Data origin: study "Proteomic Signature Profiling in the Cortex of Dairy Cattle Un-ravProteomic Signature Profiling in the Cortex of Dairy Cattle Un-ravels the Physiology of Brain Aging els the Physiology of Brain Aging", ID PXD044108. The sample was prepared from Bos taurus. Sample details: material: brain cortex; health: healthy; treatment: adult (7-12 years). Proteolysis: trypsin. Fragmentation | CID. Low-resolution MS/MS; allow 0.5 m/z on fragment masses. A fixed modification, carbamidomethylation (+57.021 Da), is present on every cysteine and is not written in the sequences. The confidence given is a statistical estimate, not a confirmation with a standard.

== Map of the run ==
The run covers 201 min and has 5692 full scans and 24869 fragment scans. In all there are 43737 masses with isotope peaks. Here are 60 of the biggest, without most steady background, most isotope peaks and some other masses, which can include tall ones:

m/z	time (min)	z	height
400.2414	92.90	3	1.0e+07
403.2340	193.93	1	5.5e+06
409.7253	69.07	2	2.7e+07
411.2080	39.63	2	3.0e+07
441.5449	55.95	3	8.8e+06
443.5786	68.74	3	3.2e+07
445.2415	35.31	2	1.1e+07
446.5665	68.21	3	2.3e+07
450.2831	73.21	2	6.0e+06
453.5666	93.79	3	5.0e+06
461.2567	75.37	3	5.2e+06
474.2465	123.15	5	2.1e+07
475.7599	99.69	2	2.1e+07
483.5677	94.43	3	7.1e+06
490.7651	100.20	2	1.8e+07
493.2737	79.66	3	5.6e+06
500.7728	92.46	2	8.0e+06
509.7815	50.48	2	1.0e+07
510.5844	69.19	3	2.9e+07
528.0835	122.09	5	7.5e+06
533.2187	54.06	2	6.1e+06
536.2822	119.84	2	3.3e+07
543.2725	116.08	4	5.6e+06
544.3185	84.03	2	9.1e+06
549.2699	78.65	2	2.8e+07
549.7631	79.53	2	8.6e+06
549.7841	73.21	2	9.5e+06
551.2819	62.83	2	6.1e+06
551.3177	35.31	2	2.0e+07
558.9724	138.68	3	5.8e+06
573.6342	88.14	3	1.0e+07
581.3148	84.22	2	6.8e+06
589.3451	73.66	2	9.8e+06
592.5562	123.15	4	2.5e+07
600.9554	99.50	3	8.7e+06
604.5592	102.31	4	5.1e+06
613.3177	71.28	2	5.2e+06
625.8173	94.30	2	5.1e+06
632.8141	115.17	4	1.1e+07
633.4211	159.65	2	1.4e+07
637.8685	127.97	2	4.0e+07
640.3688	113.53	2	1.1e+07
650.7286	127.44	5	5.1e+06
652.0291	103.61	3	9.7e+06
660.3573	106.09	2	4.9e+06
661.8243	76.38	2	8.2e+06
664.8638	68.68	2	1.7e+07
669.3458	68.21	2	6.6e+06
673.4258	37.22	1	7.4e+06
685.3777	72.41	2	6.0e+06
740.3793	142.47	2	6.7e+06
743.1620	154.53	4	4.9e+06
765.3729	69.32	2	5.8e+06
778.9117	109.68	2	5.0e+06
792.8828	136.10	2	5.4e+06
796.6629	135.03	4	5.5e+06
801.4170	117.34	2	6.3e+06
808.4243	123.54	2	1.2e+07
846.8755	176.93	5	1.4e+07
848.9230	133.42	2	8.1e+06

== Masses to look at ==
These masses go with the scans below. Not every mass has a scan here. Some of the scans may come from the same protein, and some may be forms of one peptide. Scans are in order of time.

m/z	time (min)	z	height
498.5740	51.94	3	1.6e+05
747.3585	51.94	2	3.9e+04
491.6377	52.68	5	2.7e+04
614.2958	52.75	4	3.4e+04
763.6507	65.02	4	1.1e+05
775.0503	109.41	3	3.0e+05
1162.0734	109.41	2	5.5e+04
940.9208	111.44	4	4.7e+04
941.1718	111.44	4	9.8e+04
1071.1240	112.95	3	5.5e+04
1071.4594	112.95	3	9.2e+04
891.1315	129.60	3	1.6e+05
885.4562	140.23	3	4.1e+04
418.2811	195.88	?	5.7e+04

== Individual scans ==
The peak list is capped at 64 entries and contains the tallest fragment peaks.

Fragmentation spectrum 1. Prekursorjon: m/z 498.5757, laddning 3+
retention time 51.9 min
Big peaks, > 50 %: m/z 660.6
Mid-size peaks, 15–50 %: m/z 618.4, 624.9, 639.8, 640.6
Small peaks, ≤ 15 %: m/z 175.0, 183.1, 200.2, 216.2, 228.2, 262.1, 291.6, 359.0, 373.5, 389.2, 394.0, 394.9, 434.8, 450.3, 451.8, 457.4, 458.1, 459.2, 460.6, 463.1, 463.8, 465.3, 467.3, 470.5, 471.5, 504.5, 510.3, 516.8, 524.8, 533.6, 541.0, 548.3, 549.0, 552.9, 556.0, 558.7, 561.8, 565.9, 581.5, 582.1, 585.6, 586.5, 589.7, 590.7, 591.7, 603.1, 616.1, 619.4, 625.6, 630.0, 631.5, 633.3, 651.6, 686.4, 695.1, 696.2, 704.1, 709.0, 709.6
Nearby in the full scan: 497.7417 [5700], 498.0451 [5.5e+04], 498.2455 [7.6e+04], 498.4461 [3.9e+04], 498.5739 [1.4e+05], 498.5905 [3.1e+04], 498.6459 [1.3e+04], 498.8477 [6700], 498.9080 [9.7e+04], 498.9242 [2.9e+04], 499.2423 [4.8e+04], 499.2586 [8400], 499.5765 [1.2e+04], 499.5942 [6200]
Annotation: 581.5 = y10^2+, 624.9 = y11^2+, 660.6 = y12^2+ or b13^2+, 695.1 = y13-H2O^2+ or y13-NH3^2+
Best candidate: SSASEDEAKAETIR
Conf.: very high, 99%
Next best: n/a

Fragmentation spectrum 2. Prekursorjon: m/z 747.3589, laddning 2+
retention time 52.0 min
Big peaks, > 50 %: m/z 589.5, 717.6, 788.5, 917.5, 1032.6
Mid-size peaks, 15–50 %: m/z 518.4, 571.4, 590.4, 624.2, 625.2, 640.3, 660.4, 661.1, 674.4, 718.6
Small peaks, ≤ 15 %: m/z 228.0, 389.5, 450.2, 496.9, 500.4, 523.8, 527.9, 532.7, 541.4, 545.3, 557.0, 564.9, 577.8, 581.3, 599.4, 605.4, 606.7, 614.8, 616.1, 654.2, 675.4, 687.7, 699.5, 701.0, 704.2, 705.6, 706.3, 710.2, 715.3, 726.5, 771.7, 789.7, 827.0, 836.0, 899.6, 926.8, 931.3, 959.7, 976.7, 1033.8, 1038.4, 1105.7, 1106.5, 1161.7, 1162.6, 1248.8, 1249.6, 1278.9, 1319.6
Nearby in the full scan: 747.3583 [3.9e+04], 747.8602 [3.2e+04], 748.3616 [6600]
Annotation: 389.5 = y3, 518.4 = y4, 589.5 = y5, 717.6 = y6, 788.5 = y7, 917.5 = y8, 1032.6 = y9, 1161.7 = y10, 581.3 = y10^2+, 1248.8 = y11, 625.2 = y11^2+, 704.2 = y13^2+, 706.3 = b7, 976.7 = b10, 1105.7 = b11, 500.4 = y4-H2O, 571.4 = y5-H2O, 699.5 = y6-H2O, 899.6 = y8-H2O, 660.4 = y12^2+ or b13^2+, 1319.6 = b13 or y12, 590.4 = y5 isotope, 718.6 = y6 isotope, 789.7 = y7 isotope, 1033.8 = y9 isotope, 1106.5 = b11 isotope, 1162.6 = y10 isotope, 1249.6 = y11 isotope
Best candidate: SSASEDEAKAETIR
Conf.: very high, 99%
Next best: n/a

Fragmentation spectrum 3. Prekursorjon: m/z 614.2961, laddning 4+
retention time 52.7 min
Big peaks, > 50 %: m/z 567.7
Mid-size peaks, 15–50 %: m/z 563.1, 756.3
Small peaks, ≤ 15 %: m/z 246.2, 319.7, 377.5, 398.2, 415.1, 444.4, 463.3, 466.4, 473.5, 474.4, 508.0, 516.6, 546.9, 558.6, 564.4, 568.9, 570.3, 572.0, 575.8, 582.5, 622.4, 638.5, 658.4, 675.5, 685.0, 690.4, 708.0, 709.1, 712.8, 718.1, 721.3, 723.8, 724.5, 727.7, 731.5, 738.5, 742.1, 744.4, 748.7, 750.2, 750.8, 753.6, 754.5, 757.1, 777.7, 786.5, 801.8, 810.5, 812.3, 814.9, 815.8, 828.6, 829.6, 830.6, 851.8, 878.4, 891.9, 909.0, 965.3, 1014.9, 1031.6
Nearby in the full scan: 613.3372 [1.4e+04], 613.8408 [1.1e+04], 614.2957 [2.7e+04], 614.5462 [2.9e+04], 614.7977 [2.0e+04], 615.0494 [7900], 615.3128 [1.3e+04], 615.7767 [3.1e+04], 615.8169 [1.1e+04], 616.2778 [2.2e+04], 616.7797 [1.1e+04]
Annotation: 638.5 = y5, 709.1 = y12^2+, 690.4 = y18^3+, 756.3 = y20^3+, 570.3 = b11^2+, 909.0 = b17^2+
Best candidate: TSPTGEKVTHTGQVYDDGDYRK
Conf.: high, 95%
Next best: n/a

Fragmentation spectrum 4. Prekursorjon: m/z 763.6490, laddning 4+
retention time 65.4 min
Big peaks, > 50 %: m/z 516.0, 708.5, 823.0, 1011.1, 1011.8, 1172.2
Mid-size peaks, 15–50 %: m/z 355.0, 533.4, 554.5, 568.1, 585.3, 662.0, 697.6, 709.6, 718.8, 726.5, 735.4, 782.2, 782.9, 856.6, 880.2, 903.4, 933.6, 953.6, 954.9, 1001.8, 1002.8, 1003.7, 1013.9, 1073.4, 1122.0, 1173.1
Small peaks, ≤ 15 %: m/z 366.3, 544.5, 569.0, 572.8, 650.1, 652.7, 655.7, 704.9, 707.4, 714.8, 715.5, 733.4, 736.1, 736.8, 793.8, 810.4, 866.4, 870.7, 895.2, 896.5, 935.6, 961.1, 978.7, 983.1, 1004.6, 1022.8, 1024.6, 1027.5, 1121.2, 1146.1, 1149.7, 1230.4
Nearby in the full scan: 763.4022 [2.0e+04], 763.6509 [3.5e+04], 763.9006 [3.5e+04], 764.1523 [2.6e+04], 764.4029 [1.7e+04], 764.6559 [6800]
Annotation: 708.5 = y7, 933.6 = y9, 516.0 = y10^2+, 544.5 = y11^2+, 572.8 = y12^2+, 1121.2 = y22^2+, 1149.7 = y23^2+, 823.0 = y25^3+, 585.3 = b5, 810.4 = b8, 1011.1 = b20^2+, 1172.2 = b23^2+, 709.6 = y7 isotope
Best candidate: QISQQPAGPPAQQRPPPQGGPPQPGPGPQR with an M+1 precursor
Conf.: moderate, 65%
Next best: QISQQPAGPPAQQRPPPQ[Deamidated]GGPPQPGPGPQR (very low, 15%)

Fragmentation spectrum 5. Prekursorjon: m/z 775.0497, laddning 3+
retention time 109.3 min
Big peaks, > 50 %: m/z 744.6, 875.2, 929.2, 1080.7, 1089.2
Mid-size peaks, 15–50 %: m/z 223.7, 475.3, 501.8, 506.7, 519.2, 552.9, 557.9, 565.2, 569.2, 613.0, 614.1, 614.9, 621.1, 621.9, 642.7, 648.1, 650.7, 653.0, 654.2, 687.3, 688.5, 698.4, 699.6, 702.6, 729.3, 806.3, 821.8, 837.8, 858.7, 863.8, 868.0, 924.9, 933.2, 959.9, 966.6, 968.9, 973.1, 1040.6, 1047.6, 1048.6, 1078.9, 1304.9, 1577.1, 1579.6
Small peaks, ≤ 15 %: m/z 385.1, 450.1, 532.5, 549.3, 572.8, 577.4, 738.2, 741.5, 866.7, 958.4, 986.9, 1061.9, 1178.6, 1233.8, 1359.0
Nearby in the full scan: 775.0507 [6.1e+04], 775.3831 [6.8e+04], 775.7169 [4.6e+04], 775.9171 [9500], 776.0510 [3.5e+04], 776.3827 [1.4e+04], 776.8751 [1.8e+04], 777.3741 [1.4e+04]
Annotation: 475.3 = y4, 687.3 = y6, 744.6 = y7, 552.9 = y11^2+, 1579.6 = b17, 924.9 = b20^2+, 1089.2 = b23^2+, 385.1 = b4-NH3, 557.9 = b12-H2O^2+, 866.7 = b19-H2O^2+, 875.2 = y8 or b19^2+, 1047.6 = y10 or y22^2+
Best candidate: QTTAPATMSTAASGATMGLVEQAK
Conf.: high, 90%
Next best: n/a

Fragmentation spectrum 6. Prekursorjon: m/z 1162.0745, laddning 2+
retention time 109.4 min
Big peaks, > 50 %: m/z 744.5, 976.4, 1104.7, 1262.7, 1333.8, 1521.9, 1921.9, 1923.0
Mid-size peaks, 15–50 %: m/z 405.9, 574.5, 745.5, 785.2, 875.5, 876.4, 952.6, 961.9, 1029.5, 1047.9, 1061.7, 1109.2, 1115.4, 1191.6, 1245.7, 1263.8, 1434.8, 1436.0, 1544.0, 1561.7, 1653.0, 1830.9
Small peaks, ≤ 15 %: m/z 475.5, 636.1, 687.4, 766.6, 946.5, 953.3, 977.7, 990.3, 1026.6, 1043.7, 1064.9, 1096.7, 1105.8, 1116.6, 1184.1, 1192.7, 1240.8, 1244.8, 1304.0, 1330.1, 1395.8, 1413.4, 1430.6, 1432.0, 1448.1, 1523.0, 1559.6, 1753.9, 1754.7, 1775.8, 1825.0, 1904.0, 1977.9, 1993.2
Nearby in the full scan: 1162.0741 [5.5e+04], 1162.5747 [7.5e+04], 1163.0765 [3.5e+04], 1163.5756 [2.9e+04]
Same neutral mass as scan 5, in a different charge state and at about the same time. Shared peaks include that scan's y4, y6 and y7.
Annotation: 475.5 = y4, 574.5 = y5, 687.4 = y6, 744.5 = y7, 875.5 = y8, 976.4 = y9, 1104.7 = y11, 1191.6 = y12, 1262.7 = y13, 1333.8 = y14, 1434.8 = y15, 1521.9 = y16, 1653.0 = y17, 1753.9 = y18, 1825.0 = y19, 1921.9 = y20, 961.9 = y20^2+, 1993.2 = y21, 990.3 = b10, 1061.7 = b11, 1977.9 = b21, 1244.8 = y13-H2O, 1245.7 = y13-NH3, 1904.0 = y20-H2O, 1043.7 = b11-H2O, 1561.7 = b17-H2O, 1830.9 = b20-H2O, 1047.9 = y22^2+ or y10, 745.5 = y7 isotope, 876.4 = y8 isotope, 1105.8 = y11 isotope, 1192.7 = y12 isotope, 1263.8 = y13 isotope, 1523.0 = y16 isotope, 1923.0 = y20 isotope
Best candidate: QTTAPATMSTAASGATMGLVEQAK
Conf.: very high, 99%
Next best: n/a

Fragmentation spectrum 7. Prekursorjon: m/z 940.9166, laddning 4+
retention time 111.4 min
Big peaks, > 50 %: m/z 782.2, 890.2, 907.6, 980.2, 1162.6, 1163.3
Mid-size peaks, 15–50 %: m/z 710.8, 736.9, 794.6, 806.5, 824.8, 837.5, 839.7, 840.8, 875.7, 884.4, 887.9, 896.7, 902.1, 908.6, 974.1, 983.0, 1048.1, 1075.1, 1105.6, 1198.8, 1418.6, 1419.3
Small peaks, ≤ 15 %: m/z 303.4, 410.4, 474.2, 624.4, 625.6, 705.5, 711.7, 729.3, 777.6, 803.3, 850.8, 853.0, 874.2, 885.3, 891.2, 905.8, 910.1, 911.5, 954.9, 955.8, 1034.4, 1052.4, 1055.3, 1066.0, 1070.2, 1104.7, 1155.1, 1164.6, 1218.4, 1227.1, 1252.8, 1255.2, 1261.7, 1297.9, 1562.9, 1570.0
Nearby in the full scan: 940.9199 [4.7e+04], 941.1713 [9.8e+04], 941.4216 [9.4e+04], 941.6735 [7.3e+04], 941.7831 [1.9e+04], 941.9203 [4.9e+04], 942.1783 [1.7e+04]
Annotation: 1562.9 = y13, 782.2 = y13^2+, 890.2 = y15^2+, 1162.6 = y19^2+, 1255.2 = y22^2+, 1418.6 = y25^2+, 980.2 = y26^3+, 624.4 = b7, 806.5 = b9-H2O, 983.0 = b20-H2O^2+, 875.7 = y23^3+ or y7
Best candidate: ASAGHTVSITPDDGGADDWETDPDFVNDVSEKEQR
Conf.: high, 90%
Next best: n/a

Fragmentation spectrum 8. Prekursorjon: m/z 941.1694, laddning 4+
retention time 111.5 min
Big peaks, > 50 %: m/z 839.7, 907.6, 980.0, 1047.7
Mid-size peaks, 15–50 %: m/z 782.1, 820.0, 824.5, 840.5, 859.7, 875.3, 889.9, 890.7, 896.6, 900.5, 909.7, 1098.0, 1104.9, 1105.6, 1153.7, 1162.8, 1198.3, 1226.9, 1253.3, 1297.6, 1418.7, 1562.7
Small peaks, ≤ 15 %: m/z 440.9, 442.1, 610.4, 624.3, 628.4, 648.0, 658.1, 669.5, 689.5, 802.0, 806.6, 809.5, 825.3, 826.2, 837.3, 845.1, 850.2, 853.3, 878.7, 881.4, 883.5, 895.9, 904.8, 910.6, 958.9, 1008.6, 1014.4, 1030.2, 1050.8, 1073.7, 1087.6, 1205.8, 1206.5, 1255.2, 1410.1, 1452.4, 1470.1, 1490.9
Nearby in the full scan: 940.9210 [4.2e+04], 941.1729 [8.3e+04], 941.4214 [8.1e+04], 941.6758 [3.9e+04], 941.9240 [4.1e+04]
Annotation: 689.5 = y5, 875.3 = y7, 1562.7 = y13, 782.1 = y13^2+, 839.7 = y14^2+, 889.9 = y15^2+, 1047.7 = y17^2+, 1104.9 = y18^2+, 1162.8 = y19^2+, 1198.3 = y20^2+, 1226.9 = y21^2+, 1255.2 = y22^2+, 837.3 = y22^3+, 1418.7 = y25^2+, 980.0 = y26^3+, 624.3 = b7, 824.5 = b9, 1087.6 = y9-NH3, 907.6 = b10-H2O, 1153.7 = b33^3+ or y19-H2O^2+
Best candidate: ASAGHTVSITPDDGGADDWETDPDFVNDVSEKEQR with an M+1 precursor
Conf.: moderate, 65%
Next best: n/a

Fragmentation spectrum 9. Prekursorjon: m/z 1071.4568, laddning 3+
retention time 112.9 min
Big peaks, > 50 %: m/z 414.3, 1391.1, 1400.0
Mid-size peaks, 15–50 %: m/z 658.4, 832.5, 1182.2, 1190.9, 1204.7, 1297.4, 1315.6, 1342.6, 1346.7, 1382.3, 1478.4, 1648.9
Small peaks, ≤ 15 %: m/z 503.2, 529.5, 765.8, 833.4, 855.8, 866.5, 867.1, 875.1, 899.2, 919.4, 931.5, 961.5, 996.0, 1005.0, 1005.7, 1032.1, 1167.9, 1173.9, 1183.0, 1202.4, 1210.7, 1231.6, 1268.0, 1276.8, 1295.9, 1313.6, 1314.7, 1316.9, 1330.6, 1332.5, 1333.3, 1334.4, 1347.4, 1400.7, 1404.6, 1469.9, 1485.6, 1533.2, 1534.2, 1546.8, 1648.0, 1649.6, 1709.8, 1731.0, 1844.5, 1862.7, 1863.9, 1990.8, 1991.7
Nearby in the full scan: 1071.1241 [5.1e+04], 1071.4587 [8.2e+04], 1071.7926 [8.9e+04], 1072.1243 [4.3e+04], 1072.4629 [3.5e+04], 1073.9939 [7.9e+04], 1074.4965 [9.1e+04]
Annotation: 414.3 = y4, 529.5 = y5, 832.5 = y8, 961.5 = y9, 1204.7 = y11, 1332.5 = y12, 1546.8 = y14, 1709.8 = y15, 855.8 = y15^2+, 1167.9 = y21^2+, 1297.4 = y23^2+, 1347.4 = y24^2+, 1404.6 = y25^2+, 1478.4 = y26^2+, 1202.4 = b10, 1005.0 = b17^2+, 1190.9 = b20^2+, 1342.6 = b23^2+, 1400.0 = b24^2+, 1315.6 = y12-NH3, 503.2 = b4-NH3, 1313.6 = b11-H2O, 1485.6 = b13-H2O, 1649.6 = b14-NH3, 1862.7 = b16-H2O, 1990.8 = b17-H2O, 996.0 = b17-H2O^2+, 1182.2 = b20-H2O^2+, 1210.7 = b21-H2O^2+, 1268.0 = b22-H2O^2+, 1391.1 = b24-H2O^2+, 833.4 = y8 isotope, 1314.7 = b11-H2O isotope, 1333.3 = y12 isotope, 1991.7 = b17-H2O isotope
Best candidate: QEFDVMEDHAQ[Deamidated]GDYTLQDQEGDMDPGLK
Conf.: very low, 35%
Next best: QEFDVMEDHAQGDYTLQDQEGDMDPGLK with an M+1 precursor (very low, 30%); Q[Deamidated]EFDVMEDHAQGDYTLQDQEGDMDPGLK (very low, 15%); QEFDVMEDHAQGDYTLQ[Deamidated]DQEGDMDPGLK (very low, 5%)

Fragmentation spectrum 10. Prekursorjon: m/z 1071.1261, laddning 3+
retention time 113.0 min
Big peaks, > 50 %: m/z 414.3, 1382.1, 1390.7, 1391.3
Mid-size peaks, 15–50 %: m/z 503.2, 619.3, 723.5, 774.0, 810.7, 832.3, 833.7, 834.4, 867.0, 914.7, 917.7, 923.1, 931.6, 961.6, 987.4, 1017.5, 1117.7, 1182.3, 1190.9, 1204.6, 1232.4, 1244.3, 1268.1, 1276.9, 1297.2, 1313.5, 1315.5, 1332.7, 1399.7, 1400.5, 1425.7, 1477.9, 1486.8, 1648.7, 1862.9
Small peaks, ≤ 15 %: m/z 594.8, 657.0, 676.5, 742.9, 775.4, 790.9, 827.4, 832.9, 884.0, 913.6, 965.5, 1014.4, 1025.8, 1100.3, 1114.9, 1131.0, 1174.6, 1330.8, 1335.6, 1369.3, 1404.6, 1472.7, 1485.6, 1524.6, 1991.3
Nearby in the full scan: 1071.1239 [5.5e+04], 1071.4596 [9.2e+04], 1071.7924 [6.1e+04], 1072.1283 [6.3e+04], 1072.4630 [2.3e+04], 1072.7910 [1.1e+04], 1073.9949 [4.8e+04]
Annotation: 414.3 = y4, 775.4 = y7, 961.6 = y9, 1204.6 = y11, 1332.7 = y12, 723.5 = y13^2+, 774.0 = y14^2+, 1297.2 = y23^2+, 1477.9 = y26^2+, 619.3 = b5, 833.7 = b14^2+, 884.0 = b15^2+, 1190.9 = b20^2+, 1276.9 = b22^2+, 1399.7 = b24^2+, 503.2 = b4-NH3, 1313.5 = b11-NH3, 1485.6 = b13-NH3, 931.6 = b16-H2O^2+, 1390.7 = b24-H2O^2+
Best candidate: QEFDVMEDHAQGDYTLQDQEGDMDPGLK
Conf.: high, 90%
Next best: n/a

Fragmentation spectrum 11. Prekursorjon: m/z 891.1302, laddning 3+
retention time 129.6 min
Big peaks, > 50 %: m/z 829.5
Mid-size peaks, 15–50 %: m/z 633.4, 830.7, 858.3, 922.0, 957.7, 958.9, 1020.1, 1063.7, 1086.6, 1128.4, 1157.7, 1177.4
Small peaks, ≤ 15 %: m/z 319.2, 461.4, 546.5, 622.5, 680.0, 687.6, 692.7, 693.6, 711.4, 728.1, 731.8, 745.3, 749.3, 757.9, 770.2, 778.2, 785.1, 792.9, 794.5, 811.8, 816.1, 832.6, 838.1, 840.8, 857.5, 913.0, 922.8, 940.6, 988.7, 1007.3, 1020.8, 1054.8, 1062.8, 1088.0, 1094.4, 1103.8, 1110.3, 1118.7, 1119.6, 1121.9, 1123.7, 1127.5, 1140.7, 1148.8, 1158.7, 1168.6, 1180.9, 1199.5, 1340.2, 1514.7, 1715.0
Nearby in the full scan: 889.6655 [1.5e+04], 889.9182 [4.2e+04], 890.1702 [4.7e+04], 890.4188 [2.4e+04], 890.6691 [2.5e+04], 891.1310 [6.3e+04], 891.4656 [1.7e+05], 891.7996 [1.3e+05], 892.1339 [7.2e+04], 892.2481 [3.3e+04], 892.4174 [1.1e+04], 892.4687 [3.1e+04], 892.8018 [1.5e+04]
Annotation: 319.2 = y3, 546.5 = y5, 633.4 = y6, 829.5 = y8, 957.7 = y9, 1086.6 = y10, 1157.7 = y11, 1094.4 = y20^2+, 757.9 = b13^2+, 1715.0 = b15, 858.3 = b15^2+, 922.0 = b16^2+, 1020.1 = b18^2+, 1063.7 = b19^2+, 1127.5 = b20^2+, 1177.4 = b21^2+, 940.6 = y9-NH3, 1140.7 = y11-NH3, 711.4 = b6-NH3, 913.0 = b16-H2O^2+, 1054.8 = b19-H2O^2+, 1118.7 = b20-H2O^2+, 692.7 = y13^2+ or b12-H2O^2+, 1168.6 = b21-H2O^2+ or b21-NH3^2+, 830.7 = y8 isotope, 1158.7 = y11 isotope
Best candidate: QKEVNENFAIDLIAEQPVSQVGSR
Conf.: high, 90%
Next best: n/a

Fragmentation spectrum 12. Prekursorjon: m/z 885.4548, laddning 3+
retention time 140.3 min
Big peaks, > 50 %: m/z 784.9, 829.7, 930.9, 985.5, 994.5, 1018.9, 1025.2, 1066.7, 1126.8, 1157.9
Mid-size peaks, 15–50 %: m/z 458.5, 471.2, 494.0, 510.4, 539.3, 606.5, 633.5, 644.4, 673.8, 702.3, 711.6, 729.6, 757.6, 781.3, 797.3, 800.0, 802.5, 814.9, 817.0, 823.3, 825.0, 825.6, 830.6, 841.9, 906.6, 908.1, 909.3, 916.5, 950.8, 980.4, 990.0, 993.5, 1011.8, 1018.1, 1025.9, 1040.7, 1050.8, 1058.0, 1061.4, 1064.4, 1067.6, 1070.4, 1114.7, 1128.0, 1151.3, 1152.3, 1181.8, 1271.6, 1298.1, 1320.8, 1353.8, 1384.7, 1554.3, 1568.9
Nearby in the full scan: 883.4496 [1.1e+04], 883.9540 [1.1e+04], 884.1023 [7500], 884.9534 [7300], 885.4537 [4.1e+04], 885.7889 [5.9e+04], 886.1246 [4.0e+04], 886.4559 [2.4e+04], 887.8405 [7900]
Compared with scan 11, this peptide measures about 17.03 Da lighter. Recurring here: scan 11's y6, y8 and y11. Shifted by that mass, divided by the ion's charge: scan 11's b18^2+ to 1011.8.
Annotation: 633.5 = y6, 829.7 = y8, 1157.9 = y11, 711.6 = b6, 825.6 = b7, 1271.6 = b11, 1384.7 = b12, 1568.9 = b14, 784.9 = b14^2+, 1011.8 = b18^2+, 830.6 = y8 isotope
Best candidate: [Gln->pyro-Glu]-QKEVNENFAIDLIAEQPVSQVGSR
Conf.: high, 90%
Next best: n/a

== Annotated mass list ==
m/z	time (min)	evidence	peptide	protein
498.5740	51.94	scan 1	SSASEDEAKAETIR	SYN2
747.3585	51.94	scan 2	SSASEDEAKAETIR	SYN2
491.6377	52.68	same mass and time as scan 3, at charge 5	TSPTGEKVTHTGQVYDDGDYRK	NDUFS6
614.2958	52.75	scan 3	TSPTGEKVTHTGQVYDDGDYRK	NDUFS6
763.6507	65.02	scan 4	QISQQPAGPPAQQRPPPQGGPPQPGPGPQR with an M+1 precursor (uncertain)	SYN1, if the peptide is right
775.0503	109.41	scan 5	QTTAPATMSTAASGATMGLVEQAK	CAMK2B
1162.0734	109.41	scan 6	QTTAPATMSTAASGATMGLVEQAK	CAMK2B
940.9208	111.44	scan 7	ASAGHTVSITPDDGGADDWETDPDFVNDVSEKEQR	CTTN
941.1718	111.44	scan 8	ASAGHTVSITPDDGGADDWETDPDFVNDVSEKEQR with an M+1 precursor (uncertain)	CTTN, if the peptide is right
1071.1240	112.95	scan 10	QEFDVMEDHAQGDYTLQDQEGDMDPGLK	MAPT
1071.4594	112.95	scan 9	QEFDVMEDHAQ[Deamidated]GDYTLQDQEGDMDPGLK (only a guess)	MAPT, if the peptide is right
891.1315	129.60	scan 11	QKEVNENFAIDLIAEQPVSQVGSR	NDUFS6
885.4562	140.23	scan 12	[Gln->pyro-Glu]-QKEVNENFAIDLIAEQPVSQVGSR	NDUFS6
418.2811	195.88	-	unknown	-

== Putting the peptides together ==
- Scans 3, 11 and 12: 2 peptides of NADH dehydrogenase [ubiquinone] iron-sulfur protein 6, mitochondrial (NDUFS6, P23934). These scans cover residues 32-53 and 60-83 of its 124 residues.